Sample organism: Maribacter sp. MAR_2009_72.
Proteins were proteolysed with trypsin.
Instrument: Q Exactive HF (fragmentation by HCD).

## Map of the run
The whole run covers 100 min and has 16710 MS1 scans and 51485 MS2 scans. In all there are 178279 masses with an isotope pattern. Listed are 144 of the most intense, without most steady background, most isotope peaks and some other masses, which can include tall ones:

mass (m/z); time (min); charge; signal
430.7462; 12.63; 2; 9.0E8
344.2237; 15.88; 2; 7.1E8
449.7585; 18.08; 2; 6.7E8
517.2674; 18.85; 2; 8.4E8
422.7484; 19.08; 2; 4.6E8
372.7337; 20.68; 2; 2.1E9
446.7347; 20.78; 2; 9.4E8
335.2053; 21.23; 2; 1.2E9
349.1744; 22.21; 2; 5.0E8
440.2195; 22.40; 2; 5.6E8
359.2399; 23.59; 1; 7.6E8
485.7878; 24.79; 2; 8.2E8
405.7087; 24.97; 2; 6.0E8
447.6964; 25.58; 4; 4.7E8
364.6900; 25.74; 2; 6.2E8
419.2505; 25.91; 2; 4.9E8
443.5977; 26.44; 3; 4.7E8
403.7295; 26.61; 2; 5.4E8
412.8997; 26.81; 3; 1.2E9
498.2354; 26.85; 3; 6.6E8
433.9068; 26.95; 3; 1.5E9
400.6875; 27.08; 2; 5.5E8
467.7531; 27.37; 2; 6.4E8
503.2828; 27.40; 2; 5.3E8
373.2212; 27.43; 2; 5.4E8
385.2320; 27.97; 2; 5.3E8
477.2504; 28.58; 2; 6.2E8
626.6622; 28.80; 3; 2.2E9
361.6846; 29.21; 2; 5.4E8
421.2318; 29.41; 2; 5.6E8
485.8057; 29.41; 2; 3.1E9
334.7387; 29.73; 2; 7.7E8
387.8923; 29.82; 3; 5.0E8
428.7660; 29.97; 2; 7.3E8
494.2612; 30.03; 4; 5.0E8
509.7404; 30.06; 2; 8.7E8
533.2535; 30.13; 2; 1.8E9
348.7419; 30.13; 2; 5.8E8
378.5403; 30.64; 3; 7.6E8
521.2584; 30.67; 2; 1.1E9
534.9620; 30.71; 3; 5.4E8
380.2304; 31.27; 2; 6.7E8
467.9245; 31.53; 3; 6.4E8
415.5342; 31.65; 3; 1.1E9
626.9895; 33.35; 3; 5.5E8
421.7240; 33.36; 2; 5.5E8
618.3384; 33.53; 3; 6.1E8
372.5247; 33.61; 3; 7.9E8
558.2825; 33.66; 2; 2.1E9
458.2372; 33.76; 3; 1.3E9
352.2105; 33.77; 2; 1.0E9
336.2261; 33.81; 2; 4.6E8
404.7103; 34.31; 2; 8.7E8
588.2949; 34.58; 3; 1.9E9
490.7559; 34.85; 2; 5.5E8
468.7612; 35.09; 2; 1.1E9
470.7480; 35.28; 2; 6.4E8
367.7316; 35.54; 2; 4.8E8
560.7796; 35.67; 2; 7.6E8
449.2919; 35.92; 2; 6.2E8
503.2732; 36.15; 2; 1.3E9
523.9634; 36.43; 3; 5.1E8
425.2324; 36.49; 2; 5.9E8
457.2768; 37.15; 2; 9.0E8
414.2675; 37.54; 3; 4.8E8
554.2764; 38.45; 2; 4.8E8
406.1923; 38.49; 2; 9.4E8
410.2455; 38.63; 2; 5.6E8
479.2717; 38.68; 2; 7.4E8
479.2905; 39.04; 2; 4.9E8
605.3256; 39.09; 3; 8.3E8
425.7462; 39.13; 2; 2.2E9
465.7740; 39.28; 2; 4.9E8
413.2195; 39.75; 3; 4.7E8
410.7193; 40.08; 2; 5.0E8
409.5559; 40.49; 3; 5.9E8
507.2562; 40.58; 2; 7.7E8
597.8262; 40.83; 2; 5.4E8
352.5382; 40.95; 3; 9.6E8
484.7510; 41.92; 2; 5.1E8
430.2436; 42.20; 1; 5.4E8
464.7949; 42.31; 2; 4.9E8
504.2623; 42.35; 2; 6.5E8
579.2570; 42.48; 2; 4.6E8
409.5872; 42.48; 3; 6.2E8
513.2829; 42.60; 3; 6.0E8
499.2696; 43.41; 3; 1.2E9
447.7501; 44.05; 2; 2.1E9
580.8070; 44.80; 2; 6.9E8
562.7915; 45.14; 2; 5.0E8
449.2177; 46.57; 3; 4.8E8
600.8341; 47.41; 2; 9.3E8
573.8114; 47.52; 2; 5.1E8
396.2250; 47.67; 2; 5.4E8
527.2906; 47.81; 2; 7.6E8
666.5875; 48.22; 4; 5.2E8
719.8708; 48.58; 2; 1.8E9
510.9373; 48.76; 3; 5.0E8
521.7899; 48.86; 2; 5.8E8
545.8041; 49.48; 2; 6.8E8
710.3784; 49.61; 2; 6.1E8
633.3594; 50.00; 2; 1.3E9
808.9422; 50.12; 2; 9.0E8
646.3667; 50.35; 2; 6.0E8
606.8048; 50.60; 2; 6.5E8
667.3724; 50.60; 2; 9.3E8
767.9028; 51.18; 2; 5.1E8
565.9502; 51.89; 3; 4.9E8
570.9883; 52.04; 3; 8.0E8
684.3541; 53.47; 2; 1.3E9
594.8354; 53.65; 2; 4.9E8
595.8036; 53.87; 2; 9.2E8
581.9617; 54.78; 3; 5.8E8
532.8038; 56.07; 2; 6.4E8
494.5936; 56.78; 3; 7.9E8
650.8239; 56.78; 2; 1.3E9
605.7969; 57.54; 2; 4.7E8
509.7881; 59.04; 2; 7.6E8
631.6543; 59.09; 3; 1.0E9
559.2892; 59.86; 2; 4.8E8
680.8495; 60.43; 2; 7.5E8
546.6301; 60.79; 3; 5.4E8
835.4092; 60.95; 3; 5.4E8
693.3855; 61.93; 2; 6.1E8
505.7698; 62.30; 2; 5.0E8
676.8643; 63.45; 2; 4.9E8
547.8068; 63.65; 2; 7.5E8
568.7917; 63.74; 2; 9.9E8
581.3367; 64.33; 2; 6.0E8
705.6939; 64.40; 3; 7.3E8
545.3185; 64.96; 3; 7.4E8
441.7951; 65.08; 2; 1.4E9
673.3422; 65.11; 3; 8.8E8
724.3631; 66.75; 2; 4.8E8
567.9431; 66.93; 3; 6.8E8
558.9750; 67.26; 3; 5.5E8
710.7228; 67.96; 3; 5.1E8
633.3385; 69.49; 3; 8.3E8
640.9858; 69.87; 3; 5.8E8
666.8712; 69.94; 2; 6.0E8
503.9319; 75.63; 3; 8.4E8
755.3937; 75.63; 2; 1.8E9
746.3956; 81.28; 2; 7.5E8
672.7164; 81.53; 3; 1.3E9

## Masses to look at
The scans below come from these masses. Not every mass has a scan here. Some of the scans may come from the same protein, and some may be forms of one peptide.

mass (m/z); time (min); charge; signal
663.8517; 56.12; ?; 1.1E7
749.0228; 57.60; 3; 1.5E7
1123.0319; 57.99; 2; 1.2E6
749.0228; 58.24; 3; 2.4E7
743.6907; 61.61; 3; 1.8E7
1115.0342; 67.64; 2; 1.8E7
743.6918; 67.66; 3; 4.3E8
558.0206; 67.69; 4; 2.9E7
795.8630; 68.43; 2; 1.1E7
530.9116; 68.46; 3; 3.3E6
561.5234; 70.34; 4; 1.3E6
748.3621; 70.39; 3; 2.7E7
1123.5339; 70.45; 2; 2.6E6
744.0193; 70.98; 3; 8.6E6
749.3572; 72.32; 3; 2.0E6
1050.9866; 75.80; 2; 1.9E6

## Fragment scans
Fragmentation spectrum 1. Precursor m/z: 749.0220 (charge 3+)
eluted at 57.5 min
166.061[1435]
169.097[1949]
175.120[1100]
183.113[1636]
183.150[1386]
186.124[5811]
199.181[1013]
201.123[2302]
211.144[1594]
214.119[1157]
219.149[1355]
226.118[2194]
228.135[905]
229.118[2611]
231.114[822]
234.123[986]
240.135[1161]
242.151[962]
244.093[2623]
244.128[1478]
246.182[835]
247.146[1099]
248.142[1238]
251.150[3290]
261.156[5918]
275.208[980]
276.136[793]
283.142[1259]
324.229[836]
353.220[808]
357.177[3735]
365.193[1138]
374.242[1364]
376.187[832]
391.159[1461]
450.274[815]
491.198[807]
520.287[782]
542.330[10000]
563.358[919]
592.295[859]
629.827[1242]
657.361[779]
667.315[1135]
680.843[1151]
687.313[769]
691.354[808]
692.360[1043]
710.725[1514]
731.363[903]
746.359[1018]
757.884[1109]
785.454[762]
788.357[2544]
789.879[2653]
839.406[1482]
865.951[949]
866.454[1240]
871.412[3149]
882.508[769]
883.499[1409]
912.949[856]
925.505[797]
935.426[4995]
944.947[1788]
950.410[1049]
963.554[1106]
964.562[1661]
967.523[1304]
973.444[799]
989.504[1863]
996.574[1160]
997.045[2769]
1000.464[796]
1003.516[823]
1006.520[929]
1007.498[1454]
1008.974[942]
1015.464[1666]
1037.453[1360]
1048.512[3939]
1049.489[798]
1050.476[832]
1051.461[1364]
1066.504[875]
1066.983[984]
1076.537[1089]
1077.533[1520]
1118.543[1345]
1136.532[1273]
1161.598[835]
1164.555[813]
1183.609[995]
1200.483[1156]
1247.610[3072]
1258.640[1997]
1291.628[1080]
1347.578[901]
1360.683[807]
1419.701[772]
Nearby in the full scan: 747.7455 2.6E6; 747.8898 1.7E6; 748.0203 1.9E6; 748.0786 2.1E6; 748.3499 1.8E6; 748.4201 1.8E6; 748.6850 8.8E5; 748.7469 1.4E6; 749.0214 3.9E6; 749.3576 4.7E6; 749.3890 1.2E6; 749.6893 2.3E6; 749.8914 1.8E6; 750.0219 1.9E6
Suggested sequence: IDQFYSMIEEGM[Oxidation]KDPAINK (0.99)
Source protein: Chemotaxis protein MotB (SAMN05192540_2766, A0A1H4R5U2, Maribacter dokdonensis)
Fragment matches:
m/z 261.156: y2
m/z 374.242: y3
m/z 542.330: y5
m/z 657.361: y6
m/z 785.454: y7
m/z 989.504: y9
m/z 1118.543: y10
m/z 1247.610: y11
m/z 1360.683: y12
m/z 680.843: y12²⁺
m/z 746.359: y13²⁺
m/z 789.879: y14²⁺
m/z 871.412: y15²⁺
m/z 944.947: y16²⁺
m/z 1008.974: y17²⁺
m/z 229.118: b2
m/z 357.177: b3
m/z 667.315: b5
m/z 244.128: y2-NH3
m/z 925.505: y9-CH4SO
m/z 757.884: y14-CH4SO²⁺
m/z 912.949: y16-CH4SO²⁺
m/z 1000.464: y17-NH3²⁺
m/z 201.123: a2
m/z 391.159: internal DQF

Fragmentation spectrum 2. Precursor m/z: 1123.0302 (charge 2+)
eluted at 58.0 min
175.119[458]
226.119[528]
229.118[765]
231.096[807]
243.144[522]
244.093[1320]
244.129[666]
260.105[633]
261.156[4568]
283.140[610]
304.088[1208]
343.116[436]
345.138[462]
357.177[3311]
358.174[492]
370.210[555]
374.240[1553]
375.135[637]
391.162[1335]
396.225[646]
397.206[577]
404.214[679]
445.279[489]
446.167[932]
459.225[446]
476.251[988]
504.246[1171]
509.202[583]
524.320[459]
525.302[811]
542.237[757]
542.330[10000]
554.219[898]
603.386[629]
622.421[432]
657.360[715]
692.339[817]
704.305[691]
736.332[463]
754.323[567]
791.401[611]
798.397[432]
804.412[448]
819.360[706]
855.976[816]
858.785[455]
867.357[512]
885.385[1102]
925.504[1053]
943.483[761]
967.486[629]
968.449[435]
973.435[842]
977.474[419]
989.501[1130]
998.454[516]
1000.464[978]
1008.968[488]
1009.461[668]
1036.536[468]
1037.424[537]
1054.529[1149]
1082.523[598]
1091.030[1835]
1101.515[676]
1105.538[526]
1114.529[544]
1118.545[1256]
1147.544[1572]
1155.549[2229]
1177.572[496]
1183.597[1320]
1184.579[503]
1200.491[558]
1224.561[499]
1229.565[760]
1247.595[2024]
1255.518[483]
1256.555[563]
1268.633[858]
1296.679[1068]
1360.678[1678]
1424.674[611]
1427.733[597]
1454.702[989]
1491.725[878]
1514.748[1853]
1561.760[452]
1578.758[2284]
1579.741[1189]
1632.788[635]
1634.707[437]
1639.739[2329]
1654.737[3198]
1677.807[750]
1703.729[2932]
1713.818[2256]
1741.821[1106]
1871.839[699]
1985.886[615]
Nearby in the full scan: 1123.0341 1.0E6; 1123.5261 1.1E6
The same neutral mass as scan 1, at another charge. Shared peaks include that scan's y3, y5, y6, y9, y10, y11, y12 and y17²⁺.
Suggested sequence: IDQFYSMIEEGM[Oxidation]KDPAINK (0.99)
Source protein: Chemotaxis protein MotB (SAMN05192540_2766, A0A1H4R5U2, Maribacter dokdonensis)
Fragment matches:
m/z 261.156: y2
m/z 374.240: y3
m/z 445.279: y4
m/z 542.330: y5
m/z 657.360: y6
m/z 989.501: y9
m/z 1118.545: y10
m/z 1247.595: y11
m/z 1360.678: y12
m/z 1491.725: y13
m/z 1578.758: y14
m/z 1741.821: y15
m/z 1008.968: y17²⁺
m/z 229.118: b2
m/z 357.177: b3
m/z 504.246: b4
m/z 885.385: b7
m/z 998.454: b8
m/z 1256.555: b10
m/z 1703.729: b14
m/z 1871.839: b16
m/z 243.144: y2-H2O
m/z 244.129: y2-NH3
m/z 525.302: y5-NH3
m/z 1101.515: y10-NH3
m/z 1183.597: y11-CH4SO
m/z 1229.565: y11-H2O
m/z 1296.679: y12-CH4SO
m/z 1514.748: y14-CH4SO
m/z 1677.807: y15-CH4SO
m/z 1000.464: y17-NH3²⁺
m/z 736.332: b6-H2O
m/z 867.357: b7-H2O
m/z 1639.739: b14-CH4SO
m/z 476.251: a4
m/z 1091.030: p-CH4SO²⁺
m/z 1114.529: p-NH3²⁺
m/z 244.093: internal DQ
m/z 391.162: internal DQF
m/z 396.225: internal PAIN
m/z 397.206: internal DPAI
m/z 1009.461: y17²⁺+i

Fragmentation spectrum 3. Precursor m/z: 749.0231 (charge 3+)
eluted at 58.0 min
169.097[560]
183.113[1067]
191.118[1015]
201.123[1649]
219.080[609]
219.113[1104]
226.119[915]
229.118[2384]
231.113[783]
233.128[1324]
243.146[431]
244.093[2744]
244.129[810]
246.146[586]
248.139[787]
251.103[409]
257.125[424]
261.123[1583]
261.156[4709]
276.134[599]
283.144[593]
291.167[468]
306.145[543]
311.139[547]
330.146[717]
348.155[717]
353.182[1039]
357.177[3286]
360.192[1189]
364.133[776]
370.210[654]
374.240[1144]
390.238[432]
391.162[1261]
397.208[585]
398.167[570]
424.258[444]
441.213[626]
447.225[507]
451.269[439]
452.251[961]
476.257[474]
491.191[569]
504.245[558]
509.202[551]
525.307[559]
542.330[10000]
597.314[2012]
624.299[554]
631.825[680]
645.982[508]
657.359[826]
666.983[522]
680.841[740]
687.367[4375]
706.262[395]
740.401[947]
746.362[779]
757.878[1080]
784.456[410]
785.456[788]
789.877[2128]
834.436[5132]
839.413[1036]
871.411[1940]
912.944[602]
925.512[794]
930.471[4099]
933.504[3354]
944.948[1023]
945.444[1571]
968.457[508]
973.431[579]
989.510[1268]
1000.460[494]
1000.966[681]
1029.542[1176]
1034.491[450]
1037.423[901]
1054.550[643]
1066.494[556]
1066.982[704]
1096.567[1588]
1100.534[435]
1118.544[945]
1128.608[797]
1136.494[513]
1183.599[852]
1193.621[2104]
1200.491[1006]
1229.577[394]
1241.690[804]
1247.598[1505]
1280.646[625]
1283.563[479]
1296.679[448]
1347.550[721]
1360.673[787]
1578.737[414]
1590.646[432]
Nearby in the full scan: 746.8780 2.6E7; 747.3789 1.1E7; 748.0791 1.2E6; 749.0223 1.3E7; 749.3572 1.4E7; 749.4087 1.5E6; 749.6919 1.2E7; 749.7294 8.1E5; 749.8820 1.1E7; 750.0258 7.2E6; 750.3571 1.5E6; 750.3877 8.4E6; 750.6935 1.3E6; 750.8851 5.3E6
The same neutral mass as scan 2, in a different charge state and at about the same time. Shared peaks include that scan's y3, y5, y6, y9, y10, y11, y12 and y14.
Suggested sequence: IDQFYSMIEEGM[Oxidation]KDPAINK (0.99)
Source protein: Chemotaxis protein MotB (SAMN05192540_2766, A0A1H4R5U2, Maribacter dokdonensis)
Fragment matches:
m/z 261.156: y2
m/z 374.240: y3
m/z 542.330: y5
m/z 657.359: y6
m/z 785.456: y7
m/z 989.510: y9
m/z 1118.544: y10
m/z 1247.598: y11
m/z 624.299: y11²⁺
m/z 1360.673: y12
m/z 680.841: y12²⁺
m/z 746.362: y13²⁺
m/z 1578.737: y14
m/z 789.877: y14²⁺
m/z 871.411: y15²⁺
m/z 944.948: y16²⁺
m/z 1066.494: y18²⁺
m/z 229.118: b2
m/z 357.177: b3
m/z 504.245: b4
m/z 243.146: y2-H2O
m/z 244.129: y2-NH3
m/z 525.307: y5-NH3
m/z 925.512: y9-CH4SO
m/z 1054.550: y10-CH4SO
m/z 1100.534: y10-H2O
m/z 1183.599: y11-CH4SO
m/z 1229.577: y11-H2O
m/z 1296.679: y12-CH4SO
m/z 757.878: y14-CH4SO²⁺
m/z 839.413: y15-CH4SO²⁺
m/z 912.944: y16-CH4SO²⁺
m/z 1000.460: y17-NH3²⁺
m/z 1034.491: y18-CH4SO²⁺
m/z 201.123: a2
m/z 391.162: internal DQF
m/z 397.208: internal DPAI
m/z 945.444: y16²⁺+i
m/z 1000.966: y17-NH3²⁺+i

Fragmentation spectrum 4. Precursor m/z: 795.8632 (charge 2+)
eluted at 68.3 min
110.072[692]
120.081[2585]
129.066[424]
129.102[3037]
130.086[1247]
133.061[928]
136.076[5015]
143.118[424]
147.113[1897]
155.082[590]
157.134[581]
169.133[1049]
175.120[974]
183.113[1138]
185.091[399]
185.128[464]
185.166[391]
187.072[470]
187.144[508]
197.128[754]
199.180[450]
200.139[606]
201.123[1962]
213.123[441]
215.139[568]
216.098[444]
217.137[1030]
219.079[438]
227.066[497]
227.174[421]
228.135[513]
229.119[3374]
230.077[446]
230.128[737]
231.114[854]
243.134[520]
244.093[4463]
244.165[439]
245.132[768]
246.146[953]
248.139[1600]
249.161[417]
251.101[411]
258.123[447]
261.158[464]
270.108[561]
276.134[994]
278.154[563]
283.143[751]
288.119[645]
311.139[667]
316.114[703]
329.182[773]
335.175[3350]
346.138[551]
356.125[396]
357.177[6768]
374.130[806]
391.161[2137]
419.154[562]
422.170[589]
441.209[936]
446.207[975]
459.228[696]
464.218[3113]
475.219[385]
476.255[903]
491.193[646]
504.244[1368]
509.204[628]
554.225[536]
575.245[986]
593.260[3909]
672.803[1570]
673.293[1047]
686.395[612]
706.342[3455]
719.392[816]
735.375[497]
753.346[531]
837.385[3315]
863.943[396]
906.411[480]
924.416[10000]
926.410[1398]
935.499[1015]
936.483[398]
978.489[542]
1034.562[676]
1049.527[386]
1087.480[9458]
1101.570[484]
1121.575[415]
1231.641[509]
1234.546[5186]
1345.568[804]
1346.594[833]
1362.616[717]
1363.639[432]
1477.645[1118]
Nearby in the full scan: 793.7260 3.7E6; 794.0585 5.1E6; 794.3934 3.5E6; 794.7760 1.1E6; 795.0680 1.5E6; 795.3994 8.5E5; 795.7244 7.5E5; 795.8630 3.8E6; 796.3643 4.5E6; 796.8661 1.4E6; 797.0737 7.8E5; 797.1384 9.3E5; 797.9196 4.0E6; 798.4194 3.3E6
Against scan 1, the neutral mass is about 654.33 Da lighter. Recurring here: scan 1's b2 and b3. Moved by the same mass: that scan's y9 to 335.175 (y3 here), y10 to 464.218 (y4 here), y12 to 706.342 (y6 here).
Suggested sequence: IDQFYSMIEEGMK (0.99)
Source protein: Chemotaxis protein MotB (SAMN05192540_2766, A0A1H4R5U2, Maribacter dokdonensis)
Fragment matches:
m/z 147.113: y1
m/z 278.154: y2
m/z 335.175: y3
m/z 464.218: y4
m/z 593.260: y5
m/z 706.342: y6
m/z 837.385: y7
m/z 924.416: y8
m/z 1087.480: y9
m/z 1234.546: y10
m/z 1362.616: y11
m/z 1477.645: y12
m/z 229.119: b2
m/z 357.177: b3
m/z 504.244: b4
m/z 129.102: y1-H2O
m/z 130.086: y1-NH3
m/z 446.207: y4-H2O
m/z 575.245: y5-H2O
m/z 906.411: y8-H2O
m/z 672.803: y11-H2O²⁺
m/z 673.293: y11-NH3²⁺
m/z 201.123: a2
m/z 329.182: a3
m/z 187.072: internal EG
m/z 215.139: internal IE-CO
m/z 216.098: internal DQ-CO
m/z 217.137: internal MI-CO
m/z 219.079: internal SM
m/z 243.134: internal IE
m/z 244.093: internal DQ
m/z 245.132: internal MI
m/z 248.139: internal QF-CO
m/z 251.101: internal YS
m/z 276.134: internal QF
m/z 283.143: internal FY-CO
m/z 311.139: internal FY
m/z 316.114: internal EEG
m/z 391.161: internal DQF
m/z 554.225: internal DQFY
m/z 120.081: imm F
m/z 136.076: imm Y

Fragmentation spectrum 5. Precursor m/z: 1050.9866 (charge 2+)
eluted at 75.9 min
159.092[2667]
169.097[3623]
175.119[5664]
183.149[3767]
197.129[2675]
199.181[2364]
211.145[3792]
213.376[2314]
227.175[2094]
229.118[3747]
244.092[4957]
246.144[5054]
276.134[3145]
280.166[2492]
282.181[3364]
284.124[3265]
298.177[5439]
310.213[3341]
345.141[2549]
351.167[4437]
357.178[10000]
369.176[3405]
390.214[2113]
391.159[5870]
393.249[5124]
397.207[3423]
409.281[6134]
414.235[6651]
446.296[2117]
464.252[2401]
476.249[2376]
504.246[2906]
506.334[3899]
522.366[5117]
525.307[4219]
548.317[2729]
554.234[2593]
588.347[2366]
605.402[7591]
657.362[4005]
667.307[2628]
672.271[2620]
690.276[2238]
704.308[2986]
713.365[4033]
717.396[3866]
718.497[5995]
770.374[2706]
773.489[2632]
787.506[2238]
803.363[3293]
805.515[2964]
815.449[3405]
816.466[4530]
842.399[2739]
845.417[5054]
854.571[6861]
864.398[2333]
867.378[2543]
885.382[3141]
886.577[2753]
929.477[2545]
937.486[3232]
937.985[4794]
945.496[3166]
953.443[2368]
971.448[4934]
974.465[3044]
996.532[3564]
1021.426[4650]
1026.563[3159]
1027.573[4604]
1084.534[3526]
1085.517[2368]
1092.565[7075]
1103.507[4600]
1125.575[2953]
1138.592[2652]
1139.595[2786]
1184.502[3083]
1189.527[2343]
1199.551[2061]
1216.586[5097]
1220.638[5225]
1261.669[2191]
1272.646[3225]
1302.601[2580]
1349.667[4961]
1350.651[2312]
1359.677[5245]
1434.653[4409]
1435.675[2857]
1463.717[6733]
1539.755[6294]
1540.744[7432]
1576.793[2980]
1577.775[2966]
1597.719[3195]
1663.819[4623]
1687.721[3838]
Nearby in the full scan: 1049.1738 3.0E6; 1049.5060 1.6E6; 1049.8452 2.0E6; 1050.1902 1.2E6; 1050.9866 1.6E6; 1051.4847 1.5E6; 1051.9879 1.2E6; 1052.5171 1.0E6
Compared with scan 4, the neutral mass is about 510.25 Da heavier. The peaks in common include scan 4's b2, b3 and b4. Moved by the same mass: that scan's y1 to 657.362 (y6 here), y3 to 845.417 (y8 here), y4 to 974.465 (y9 here), y5 to 1103.507 (y10 here), y6 to 1216.586 (y11 here).
Suggested sequence: IDQFYSMIEEGMKDPAIN (0.99)
Source protein: Chemotaxis protein MotB (SAMN05192540_2766, A0A1H4R5U2, Maribacter dokdonensis)
Fragment matches:
m/z 246.144: y2
m/z 414.235: y4
m/z 657.362: y6
m/z 845.417: y8
m/z 974.465: y9
m/z 1103.507: y10
m/z 1216.586: y11
m/z 1434.653: y13
m/z 1597.719: y14
m/z 229.118: b2
m/z 357.178: b3
m/z 504.246: b4
m/z 667.307: b5
m/z 885.382: b7
m/z 1687.721: b14
m/z 397.207: y4-NH3
m/z 1199.551: y11-NH3
m/z 864.398: y15-NH3²⁺
m/z 867.378: b7-H2O
m/z 476.249: a4
m/z 282.181: internal PAI
m/z 284.124: internal DPA
m/z 391.159: internal DQF

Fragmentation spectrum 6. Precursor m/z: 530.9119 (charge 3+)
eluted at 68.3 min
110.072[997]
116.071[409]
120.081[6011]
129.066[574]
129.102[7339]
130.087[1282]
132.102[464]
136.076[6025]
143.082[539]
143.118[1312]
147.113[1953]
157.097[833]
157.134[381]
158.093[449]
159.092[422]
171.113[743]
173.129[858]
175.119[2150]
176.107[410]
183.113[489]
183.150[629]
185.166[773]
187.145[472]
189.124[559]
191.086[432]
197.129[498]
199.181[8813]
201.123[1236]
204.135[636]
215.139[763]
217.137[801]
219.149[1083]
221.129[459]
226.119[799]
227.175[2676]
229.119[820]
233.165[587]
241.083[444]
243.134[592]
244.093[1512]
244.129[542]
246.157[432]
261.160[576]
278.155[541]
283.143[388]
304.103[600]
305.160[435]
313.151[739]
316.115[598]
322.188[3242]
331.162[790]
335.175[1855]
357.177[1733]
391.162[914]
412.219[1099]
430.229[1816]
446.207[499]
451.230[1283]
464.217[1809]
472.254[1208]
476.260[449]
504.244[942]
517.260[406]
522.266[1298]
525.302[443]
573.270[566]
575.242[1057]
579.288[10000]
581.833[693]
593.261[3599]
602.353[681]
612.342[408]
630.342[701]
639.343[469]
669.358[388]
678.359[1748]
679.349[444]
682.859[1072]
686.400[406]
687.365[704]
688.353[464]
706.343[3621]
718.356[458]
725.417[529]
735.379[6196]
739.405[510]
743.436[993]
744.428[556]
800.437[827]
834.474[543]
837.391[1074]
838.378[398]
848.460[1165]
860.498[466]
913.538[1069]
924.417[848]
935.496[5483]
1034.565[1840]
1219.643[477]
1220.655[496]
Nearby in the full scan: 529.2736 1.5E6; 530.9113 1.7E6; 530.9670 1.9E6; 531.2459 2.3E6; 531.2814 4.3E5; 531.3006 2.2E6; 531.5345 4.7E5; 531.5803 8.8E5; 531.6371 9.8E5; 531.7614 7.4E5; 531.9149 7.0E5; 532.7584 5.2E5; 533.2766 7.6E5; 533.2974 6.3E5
The same neutral mass as scan 4, at another charge and at about the same time. Shared peaks include that scan's y1, y2, y3, y4, y5, y6, y7 and y8.
Suggested sequence: IDQFYSMIEEGMK (0.99)
Source protein: Chemotaxis protein MotB (SAMN05192540_2766, A0A1H4R5U2, Maribacter dokdonensis)
Fragment matches:
m/z 147.113: y1
m/z 278.155: y2
m/z 335.175: y3
m/z 464.217: y4
m/z 593.261: y5
m/z 706.343: y6
m/z 837.391: y7
m/z 924.417: y8
m/z 229.119: b2
m/z 357.177: b3
m/z 504.244: b4
m/z 129.102: y1-H2O
m/z 130.087: y1-NH3
m/z 446.207: y4-H2O
m/z 575.242: y5-H2O
m/z 201.123: a2
m/z 316.115: internal EEG
m/z 391.162: internal DQF
m/z 120.081: imm F
m/z 136.076: imm Y
Probably mixed in: LLSDKVSIGVGAEFR, 3+, precursor 530.97. Ions: y1 175.119, b2 227.175, y2 322.188, y3 451.230, y4 522.266, y5 579.288, y6 678.359, y7 735.379, y8 848.460, b9 913.538, y9 935.496, y10 1034.565

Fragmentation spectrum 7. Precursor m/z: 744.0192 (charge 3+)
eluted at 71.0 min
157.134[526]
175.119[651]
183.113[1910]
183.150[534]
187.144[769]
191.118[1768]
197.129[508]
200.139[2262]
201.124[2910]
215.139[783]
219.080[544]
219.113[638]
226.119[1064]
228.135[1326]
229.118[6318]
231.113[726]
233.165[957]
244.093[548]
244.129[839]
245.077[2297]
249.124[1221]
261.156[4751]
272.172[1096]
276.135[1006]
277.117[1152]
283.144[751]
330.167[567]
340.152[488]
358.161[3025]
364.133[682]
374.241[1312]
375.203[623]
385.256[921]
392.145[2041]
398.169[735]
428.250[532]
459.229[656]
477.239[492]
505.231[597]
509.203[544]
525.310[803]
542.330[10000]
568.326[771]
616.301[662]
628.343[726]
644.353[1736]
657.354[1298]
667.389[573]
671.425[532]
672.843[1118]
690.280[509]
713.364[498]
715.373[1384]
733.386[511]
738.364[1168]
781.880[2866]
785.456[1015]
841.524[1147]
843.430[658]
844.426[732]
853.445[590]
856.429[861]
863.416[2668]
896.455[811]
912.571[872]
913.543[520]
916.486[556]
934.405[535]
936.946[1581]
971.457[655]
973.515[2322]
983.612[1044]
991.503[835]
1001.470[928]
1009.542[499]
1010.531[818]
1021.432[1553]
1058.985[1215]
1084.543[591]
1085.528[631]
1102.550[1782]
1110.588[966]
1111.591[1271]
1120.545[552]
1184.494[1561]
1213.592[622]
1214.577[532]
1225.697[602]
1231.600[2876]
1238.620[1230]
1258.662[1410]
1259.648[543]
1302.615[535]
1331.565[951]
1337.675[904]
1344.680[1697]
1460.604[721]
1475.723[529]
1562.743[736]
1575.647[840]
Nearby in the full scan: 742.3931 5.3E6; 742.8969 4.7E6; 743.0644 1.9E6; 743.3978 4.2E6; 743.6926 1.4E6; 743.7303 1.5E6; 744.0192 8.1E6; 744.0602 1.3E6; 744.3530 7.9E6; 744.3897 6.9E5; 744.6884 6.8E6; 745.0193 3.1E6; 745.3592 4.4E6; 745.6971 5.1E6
Against scan 1, the neutral mass is about 15.01 Da lighter. The peaks in common include scan 1's b2, y2, y3, y5, y6 and y7. Moved by the same mass, divided by the ion's charge: that scan's y17²⁺ to 1001.470.
Suggested sequence: IDQ[Deamidated]FYSMIEEGMKDPAINK (0.99)
Source protein: Chemotaxis protein MotB (SAMN05192540_2766, A0A1H4R5U2, Maribacter dokdonensis)
Fragment matches:
m/z 261.156: y2
m/z 374.241: y3
m/z 542.330: y5
m/z 657.354: y6
m/z 785.456: y7
m/z 916.486: y8
m/z 973.515: y9
m/z 1102.550: y10
m/z 1231.600: y11
m/z 616.301: y11²⁺
m/z 1344.680: y12
m/z 672.843: y12²⁺
m/z 1475.723: y13
m/z 738.364: y13²⁺
m/z 1562.743: y14
m/z 781.880: y14²⁺
m/z 863.416: y15²⁺
m/z 936.946: y16²⁺
m/z 1001.470: y17²⁺
m/z 1058.985: y18²⁺
m/z 229.118: b2
m/z 358.161: b3
m/z 505.231: b4
m/z 244.129: y2-NH3
m/z 428.250: y4-NH3
m/z 525.310: y5-NH3
m/z 1084.543: y10-H2O
m/z 1085.528: y10-NH3
m/z 1213.592: y11-H2O
m/z 1214.577: y11-NH3
m/z 340.152: b3-H2O
m/z 201.124: a2
m/z 330.167: a3
m/z 200.139: internal IN-CO
m/z 219.080: internal SM
m/z 228.135: internal IN
m/z 245.077: internal DQ[Deamidated]
m/z 249.124: internal Q[Deamidated]F-CO
m/z 277.117: internal Q[Deamidated]F
m/z 392.145: internal DQ[Deamidated]F
m/z 398.169: internal FYS

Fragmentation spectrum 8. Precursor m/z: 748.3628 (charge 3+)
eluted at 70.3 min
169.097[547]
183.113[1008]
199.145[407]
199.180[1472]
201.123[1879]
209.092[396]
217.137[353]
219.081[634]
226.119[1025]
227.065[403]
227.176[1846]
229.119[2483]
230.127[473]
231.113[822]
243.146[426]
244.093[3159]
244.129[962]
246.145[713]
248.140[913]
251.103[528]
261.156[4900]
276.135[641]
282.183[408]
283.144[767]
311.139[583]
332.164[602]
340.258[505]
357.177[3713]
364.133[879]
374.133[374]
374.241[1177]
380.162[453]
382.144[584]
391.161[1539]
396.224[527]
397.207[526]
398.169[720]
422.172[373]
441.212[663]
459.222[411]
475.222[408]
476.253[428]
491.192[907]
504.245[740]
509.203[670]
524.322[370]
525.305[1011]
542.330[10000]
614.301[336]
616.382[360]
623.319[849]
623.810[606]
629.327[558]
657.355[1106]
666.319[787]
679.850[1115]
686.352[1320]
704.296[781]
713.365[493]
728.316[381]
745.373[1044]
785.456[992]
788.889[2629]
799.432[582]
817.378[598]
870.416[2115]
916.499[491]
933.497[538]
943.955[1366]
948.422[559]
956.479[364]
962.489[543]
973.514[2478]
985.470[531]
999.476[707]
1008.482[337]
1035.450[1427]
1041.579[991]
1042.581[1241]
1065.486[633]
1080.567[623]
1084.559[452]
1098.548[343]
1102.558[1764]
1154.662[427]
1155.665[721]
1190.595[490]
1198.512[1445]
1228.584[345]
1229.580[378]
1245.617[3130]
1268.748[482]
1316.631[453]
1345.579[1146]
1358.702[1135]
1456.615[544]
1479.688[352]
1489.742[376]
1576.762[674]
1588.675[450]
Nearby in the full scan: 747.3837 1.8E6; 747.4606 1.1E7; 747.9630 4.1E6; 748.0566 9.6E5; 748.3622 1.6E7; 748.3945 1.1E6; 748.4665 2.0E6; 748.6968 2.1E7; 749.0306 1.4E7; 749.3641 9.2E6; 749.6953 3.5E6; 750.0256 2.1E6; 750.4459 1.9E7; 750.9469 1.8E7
Against scan 1, the neutral mass is about 1.98 Da lighter. Recurring here: that scan's b2, b3, y2, y3, y5, y6 and y7. Moved by the same mass, divided by the ion's charge: scan 1's y11 to 1245.617, y12 to 1358.702, y12²⁺ to 679.850, y13²⁺ to 745.373, y14²⁺ to 788.889.
Suggested sequence: IDQFYSMIE[Methyl]EGMKDPAINK (0.90)
Source protein: Chemotaxis protein MotB (SAMN05192540_2766, A0A1H4R5U2, Maribacter dokdonensis)
Fragment matches:
m/z 261.156: y2
m/z 374.241: y3
m/z 542.330: y5
m/z 657.355: y6
m/z 785.456: y7
m/z 916.499: y8
m/z 973.514: y9
m/z 1102.558: y10
m/z 1245.617: y11
m/z 1358.702: y12
m/z 679.850: y12²⁺
m/z 1489.742: y13
m/z 745.373: y13²⁺
m/z 1576.762: y14
m/z 788.889: y14²⁺
m/z 870.416: y15²⁺
m/z 943.955: y16²⁺
m/z 1065.486: y18²⁺
m/z 229.119: b2
m/z 357.177: b3
m/z 504.245: b4
m/z 243.146: y2-H2O
m/z 244.129: y2-NH3
m/z 525.305: y5-NH3
m/z 956.479: y9-NH3
m/z 1084.559: y10-H2O
m/z 1228.584: y11-NH3
m/z 614.301: y11-H2O²⁺
m/z 999.476: y17-NH3²⁺
m/z 201.123: a2
m/z 476.253: a4
m/z 169.097: internal PA
m/z 219.081: internal SM
m/z 244.093: internal DQ
m/z 248.140: internal QF-CO
m/z 251.103: internal YS
m/z 276.135: internal QF
m/z 282.183: internal PAI
m/z 283.144: internal FY-CO
m/z 311.139: internal FY
m/z 332.164: internal SMI
m/z 364.133: internal YSM-H2O
m/z 380.162: internal FYS-H2O
m/z 382.144: internal YSM
m/z 391.161: internal DQF
m/z 396.224: internal PAIN
m/z 397.207: internal DPAI
m/z 398.169: internal FYS
m/z 475.222: internal SMIE[Methyl]
m/z 1229.580: y11-NH3+i

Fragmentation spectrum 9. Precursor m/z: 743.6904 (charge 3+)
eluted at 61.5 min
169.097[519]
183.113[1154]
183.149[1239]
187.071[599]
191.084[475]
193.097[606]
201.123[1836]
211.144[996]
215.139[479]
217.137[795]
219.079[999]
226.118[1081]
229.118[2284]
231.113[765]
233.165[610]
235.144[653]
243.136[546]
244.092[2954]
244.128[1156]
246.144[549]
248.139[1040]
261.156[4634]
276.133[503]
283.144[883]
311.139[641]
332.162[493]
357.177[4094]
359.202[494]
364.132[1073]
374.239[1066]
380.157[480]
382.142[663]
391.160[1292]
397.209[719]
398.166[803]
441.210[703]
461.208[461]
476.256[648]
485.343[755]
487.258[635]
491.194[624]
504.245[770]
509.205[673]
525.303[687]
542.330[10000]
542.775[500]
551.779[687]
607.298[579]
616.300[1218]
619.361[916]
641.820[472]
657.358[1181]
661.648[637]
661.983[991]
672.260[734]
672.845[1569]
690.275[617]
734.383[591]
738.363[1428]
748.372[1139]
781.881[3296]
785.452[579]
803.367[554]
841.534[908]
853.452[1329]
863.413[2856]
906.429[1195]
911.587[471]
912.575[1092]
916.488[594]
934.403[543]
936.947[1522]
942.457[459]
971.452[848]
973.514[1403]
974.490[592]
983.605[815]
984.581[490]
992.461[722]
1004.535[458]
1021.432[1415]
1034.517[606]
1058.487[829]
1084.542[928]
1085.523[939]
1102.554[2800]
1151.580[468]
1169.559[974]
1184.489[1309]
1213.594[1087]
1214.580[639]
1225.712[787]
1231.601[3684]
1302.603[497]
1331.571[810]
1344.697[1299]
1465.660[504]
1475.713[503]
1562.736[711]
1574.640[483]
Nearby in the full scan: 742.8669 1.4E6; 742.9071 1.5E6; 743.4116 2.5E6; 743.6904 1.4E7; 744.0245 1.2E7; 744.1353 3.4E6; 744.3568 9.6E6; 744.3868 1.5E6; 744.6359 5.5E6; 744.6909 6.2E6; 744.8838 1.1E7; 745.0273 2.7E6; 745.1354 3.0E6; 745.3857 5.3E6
Relative to scan 7, this peptide measures about 0.99 Da lighter. Recurring here: scan 7's y11²⁺, y12, y12²⁺, y13, y13²⁺, y14²⁺, y15²⁺ and y16²⁺. Moved by the same mass, divided by the ion's charge: scan 7's b3 to 357.177, b4 to 504.245, y18²⁺ to 1058.487.
Suggested sequence: IDQFYSMIEEGMKDPAINK (0.99)
Source protein: Chemotaxis protein MotB (SAMN05192540_2766, A0A1H4R5U2, Maribacter dokdonensis)
Fragment matches:
m/z 261.156: y2
m/z 374.239: y3
m/z 542.330: y5
m/z 657.358: y6
m/z 785.452: y7
m/z 916.488: y8
m/z 973.514: y9
m/z 487.258: y9²⁺
m/z 1102.554: y10
m/z 551.779: y10²⁺
m/z 1231.601: y11
m/z 616.300: y11²⁺
m/z 1344.697: y12
m/z 672.845: y12²⁺
m/z 1475.713: y13
m/z 738.363: y13²⁺
m/z 781.881: y14²⁺
m/z 863.413: y15²⁺
m/z 936.947: y16²⁺
m/z 1058.487: y18²⁺
m/z 229.118: b2
m/z 357.177: b3
m/z 504.245: b4
m/z 244.128: y2-NH3
m/z 525.303: y5-NH3
m/z 1084.542: y10-H2O
m/z 1085.523: y10-NH3
m/z 542.775: y10-H2O²⁺
m/z 1213.594: y11-H2O
m/z 1214.580: y11-NH3
m/z 607.298: y11-H2O²⁺
m/z 992.461: y17-NH3²⁺
m/z 201.123: a2
m/z 169.097: internal PA
m/z 187.071: internal EG
m/z 191.084: internal SM-CO
m/z 215.139: internal IE-CO
m/z 219.079: internal SM
m/z 243.136: internal IE
m/z 244.092: internal DQ
m/z 248.139: internal QF-CO
m/z 276.133: internal QF
m/z 283.144: internal FY-CO
m/z 311.139: internal FY
m/z 332.162: internal SMI
m/z 364.132: internal YSM-H2O
m/z 382.142: internal YSM
m/z 391.160: internal DQF
m/z 397.209: internal DPAI
m/z 461.208: internal SMIE

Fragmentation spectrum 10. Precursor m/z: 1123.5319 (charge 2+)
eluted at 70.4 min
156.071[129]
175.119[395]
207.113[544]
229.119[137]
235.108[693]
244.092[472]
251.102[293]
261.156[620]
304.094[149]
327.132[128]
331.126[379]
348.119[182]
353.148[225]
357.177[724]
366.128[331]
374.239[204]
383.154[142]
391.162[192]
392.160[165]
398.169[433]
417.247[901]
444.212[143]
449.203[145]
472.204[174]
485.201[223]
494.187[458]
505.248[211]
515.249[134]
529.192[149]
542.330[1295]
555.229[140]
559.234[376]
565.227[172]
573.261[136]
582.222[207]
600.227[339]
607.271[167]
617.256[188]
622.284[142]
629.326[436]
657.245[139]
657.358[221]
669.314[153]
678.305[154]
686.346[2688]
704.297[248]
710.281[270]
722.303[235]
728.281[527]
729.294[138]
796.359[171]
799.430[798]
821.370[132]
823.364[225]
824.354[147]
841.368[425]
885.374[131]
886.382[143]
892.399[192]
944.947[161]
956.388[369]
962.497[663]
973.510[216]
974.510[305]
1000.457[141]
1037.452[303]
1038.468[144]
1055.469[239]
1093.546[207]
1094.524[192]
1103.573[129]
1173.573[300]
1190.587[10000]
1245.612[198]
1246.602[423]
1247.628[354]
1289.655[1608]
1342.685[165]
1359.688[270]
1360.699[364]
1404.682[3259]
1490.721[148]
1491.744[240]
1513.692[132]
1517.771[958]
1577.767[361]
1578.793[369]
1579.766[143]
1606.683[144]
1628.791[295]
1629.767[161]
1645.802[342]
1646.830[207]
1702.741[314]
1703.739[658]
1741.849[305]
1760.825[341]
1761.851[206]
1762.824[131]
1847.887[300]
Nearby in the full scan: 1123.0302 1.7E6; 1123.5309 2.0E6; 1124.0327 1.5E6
Suggested sequence: IDQFYSM[Oxidation]IEEGMKDPAINK selected as M+1 (0.40) or IDQFYSMIEEGM[Oxidation]KDPAINK selected as M+1 (0.35)
Positional isomers that this scan does not fully resolve.
Source protein: Chemotaxis protein MotB (SAMN05192540_2766, A0A1H4R5U2, Maribacter dokdonensis), if the peptide is right
Fragment matches (top candidate):
m/z 261.156: y2
m/z 374.239: y3
m/z 542.330: y5
m/z 657.358: y6
m/z 973.510: y9
m/z 944.947: y16²⁺
m/z 229.119: b2
m/z 357.177: b3
m/z 1703.739: b14
m/z 1000.457: y17-NH3²⁺
m/z 974.510: y9+i

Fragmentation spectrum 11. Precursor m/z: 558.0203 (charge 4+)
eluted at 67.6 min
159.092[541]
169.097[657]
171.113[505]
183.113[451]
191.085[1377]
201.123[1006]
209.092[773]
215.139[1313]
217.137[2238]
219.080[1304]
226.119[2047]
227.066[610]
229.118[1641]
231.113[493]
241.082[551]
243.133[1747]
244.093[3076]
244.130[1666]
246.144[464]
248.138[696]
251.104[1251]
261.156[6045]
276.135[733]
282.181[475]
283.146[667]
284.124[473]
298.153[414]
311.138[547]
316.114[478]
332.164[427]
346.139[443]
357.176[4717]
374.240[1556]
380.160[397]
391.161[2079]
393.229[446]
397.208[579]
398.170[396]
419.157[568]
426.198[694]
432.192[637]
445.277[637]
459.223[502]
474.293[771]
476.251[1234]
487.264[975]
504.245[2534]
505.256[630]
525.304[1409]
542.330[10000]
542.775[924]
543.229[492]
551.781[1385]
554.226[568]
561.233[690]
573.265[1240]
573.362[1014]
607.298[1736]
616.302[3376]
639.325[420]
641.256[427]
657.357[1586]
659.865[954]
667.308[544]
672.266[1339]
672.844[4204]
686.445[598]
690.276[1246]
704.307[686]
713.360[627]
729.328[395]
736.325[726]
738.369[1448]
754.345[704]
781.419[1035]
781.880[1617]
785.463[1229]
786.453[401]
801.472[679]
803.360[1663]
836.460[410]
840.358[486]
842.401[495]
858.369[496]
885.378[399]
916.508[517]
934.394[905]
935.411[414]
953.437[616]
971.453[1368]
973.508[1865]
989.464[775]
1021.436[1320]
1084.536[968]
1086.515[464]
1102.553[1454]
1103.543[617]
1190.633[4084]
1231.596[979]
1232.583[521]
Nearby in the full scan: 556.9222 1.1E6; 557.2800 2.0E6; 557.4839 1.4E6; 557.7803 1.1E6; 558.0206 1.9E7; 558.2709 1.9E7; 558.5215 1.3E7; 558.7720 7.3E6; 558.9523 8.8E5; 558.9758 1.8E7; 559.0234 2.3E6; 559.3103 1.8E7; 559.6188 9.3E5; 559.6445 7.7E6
Same neutral mass as scan 9, at another charge, but 6 min later. Shared peaks include scan 9's y9²⁺, y10, y10²⁺, y11, y11²⁺, y12²⁺, y13²⁺ and y14²⁺.
Suggested sequence: IDQFYSMIEEGMKDPAINK (0.99)
Source protein: Chemotaxis protein MotB (SAMN05192540_2766, A0A1H4R5U2, Maribacter dokdonensis)
Fragment matches:
m/z 261.156: y2
m/z 374.240: y3
m/z 445.277: y4
m/z 542.330: y5
m/z 657.357: y6
m/z 393.229: y7²⁺
m/z 973.508: y9
m/z 487.264: y9²⁺
m/z 1102.553: y10
m/z 551.781: y10²⁺
m/z 1231.596: y11
m/z 616.302: y11²⁺
m/z 672.844: y12²⁺
m/z 738.369: y13²⁺
m/z 781.880: y14²⁺
m/z 229.118: b2
m/z 357.176: b3
m/z 504.245: b4
m/z 667.308: b5
m/z 754.345: b6
m/z 885.378: b7
m/z 244.130: y2-NH3
m/z 525.304: y5-NH3
m/z 1084.536: y10-H2O
m/z 542.775: y10-H2O²⁺
m/z 607.298: y11-H2O²⁺
m/z 736.325: b6-H2O
m/z 201.123: a2
m/z 476.251: a4
m/z 169.097: internal PA
m/z 191.085: internal SM-CO
m/z 215.139: internal IE-CO
m/z 219.080: internal SM
m/z 243.133: internal IE
m/z 244.093: internal DQ
m/z 248.138: internal QF-CO
m/z 251.104: internal YS
m/z 276.135: internal QF
m/z 282.181: internal PAI
m/z 283.146: internal FY-CO
m/z 284.124: internal DPA
m/z 311.138: internal FY
m/z 316.114: internal EEG
m/z 332.164: internal SMI
m/z 380.160: internal FYS-H2O
m/z 391.161: internal DQF
m/z 397.208: internal DPAI
m/z 398.170: internal FYS
m/z 432.192: internal GMKD
m/z 554.226: internal DQFY

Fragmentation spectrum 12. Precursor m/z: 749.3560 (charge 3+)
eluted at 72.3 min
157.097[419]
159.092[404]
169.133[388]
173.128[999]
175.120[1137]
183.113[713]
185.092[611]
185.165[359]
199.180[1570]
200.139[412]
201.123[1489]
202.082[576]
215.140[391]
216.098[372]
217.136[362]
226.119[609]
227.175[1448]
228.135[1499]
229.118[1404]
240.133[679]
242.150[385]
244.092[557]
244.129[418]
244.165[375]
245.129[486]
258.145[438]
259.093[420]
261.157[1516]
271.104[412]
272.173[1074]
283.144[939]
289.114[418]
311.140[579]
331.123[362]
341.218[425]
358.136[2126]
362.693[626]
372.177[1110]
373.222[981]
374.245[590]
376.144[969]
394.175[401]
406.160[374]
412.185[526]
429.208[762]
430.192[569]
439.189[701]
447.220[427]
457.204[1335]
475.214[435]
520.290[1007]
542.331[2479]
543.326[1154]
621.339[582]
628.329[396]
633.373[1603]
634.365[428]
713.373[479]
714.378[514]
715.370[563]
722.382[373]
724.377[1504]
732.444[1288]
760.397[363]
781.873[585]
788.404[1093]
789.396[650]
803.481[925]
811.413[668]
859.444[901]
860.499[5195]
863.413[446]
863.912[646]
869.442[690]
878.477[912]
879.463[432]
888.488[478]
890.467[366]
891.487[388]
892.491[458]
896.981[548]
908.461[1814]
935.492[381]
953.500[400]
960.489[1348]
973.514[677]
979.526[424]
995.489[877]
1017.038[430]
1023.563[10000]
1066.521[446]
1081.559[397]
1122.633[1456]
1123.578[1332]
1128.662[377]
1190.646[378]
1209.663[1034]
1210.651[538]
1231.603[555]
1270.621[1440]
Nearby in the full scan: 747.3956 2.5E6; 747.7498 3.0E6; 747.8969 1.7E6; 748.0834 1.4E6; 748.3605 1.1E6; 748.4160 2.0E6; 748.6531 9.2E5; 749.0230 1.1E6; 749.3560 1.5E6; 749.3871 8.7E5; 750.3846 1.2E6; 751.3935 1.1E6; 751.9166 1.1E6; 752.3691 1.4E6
Suggested sequence: IDQFYSM[Oxidation]IEEGMKDPAINK selected as M+1 (0.65)
Source protein: Chemotaxis protein MotB (SAMN05192540_2766, A0A1H4R5U2, Maribacter dokdonensis), if the peptide is right
Fragment matches:
m/z 261.157: y2
m/z 374.245: y3
m/z 542.331: y5
m/z 973.514: y9
m/z 1231.603: y11
m/z 229.118: b2
m/z 244.129: y2-NH3
m/z 201.123: a2

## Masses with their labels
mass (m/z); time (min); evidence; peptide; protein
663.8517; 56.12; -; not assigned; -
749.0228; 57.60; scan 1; IDQFYSMIEEGM[Oxidation]KDPAINK; Chemotaxis protein MotB (A0A1H4R5U2)
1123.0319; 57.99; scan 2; IDQFYSMIEEGM[Oxidation]KDPAINK; Chemotaxis protein MotB (A0A1H4R5U2)
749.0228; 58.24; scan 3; IDQFYSMIEEGM[Oxidation]KDPAINK; Chemotaxis protein MotB (A0A1H4R5U2)
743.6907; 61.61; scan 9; IDQFYSMIEEGMKDPAINK; Chemotaxis protein MotB (A0A1H4R5U2)
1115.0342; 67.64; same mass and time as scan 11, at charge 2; IDQFYSMIEEGMKDPAINK; Chemotaxis protein MotB (A0A1H4R5U2)
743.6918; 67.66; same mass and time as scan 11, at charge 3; IDQFYSMIEEGMKDPAINK; Chemotaxis protein MotB (A0A1H4R5U2)
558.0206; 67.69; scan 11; IDQFYSMIEEGMKDPAINK; Chemotaxis protein MotB (A0A1H4R5U2)
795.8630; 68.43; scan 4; IDQFYSMIEEGMK; Chemotaxis protein MotB (A0A1H4R5U2)
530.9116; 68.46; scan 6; IDQFYSMIEEGMK; Chemotaxis protein MotB (A0A1H4R5U2)
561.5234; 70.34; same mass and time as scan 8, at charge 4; IDQFYSMIE[Methyl]EGMKDPAINK; Chemotaxis protein MotB (A0A1H4R5U2)
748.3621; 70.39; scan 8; IDQFYSMIE[Methyl]EGMKDPAINK; Chemotaxis protein MotB (A0A1H4R5U2)
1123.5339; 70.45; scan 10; IDQFYSM[Oxidation]IEEGMKDPAINK selected as M+1 (only a guess); Chemotaxis protein MotB (A0A1H4R5U2), if the peptide is right
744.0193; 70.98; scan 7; IDQ[Deamidated]FYSMIEEGMKDPAINK; Chemotaxis protein MotB (A0A1H4R5U2)
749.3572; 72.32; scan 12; IDQFYSM[Oxidation]IEEGMKDPAINK selected as M+1 (uncertain); Chemotaxis protein MotB (A0A1H4R5U2), if the peptide is right
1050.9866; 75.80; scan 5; IDQFYSMIEEGMKDPAIN; Chemotaxis protein MotB (A0A1H4R5U2)

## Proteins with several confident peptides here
- Scans 1, 2, 3, 4, 5, 6, 7, 8, 9 and 11: 3 peptides of Chemotaxis protein MotB (SAMN05192540_2766, A0A1H4R5U2, Maribacter dokdonensis). These scans cover residues 266-284 of its 284 residues. Scans 10 and 12 may belong here too.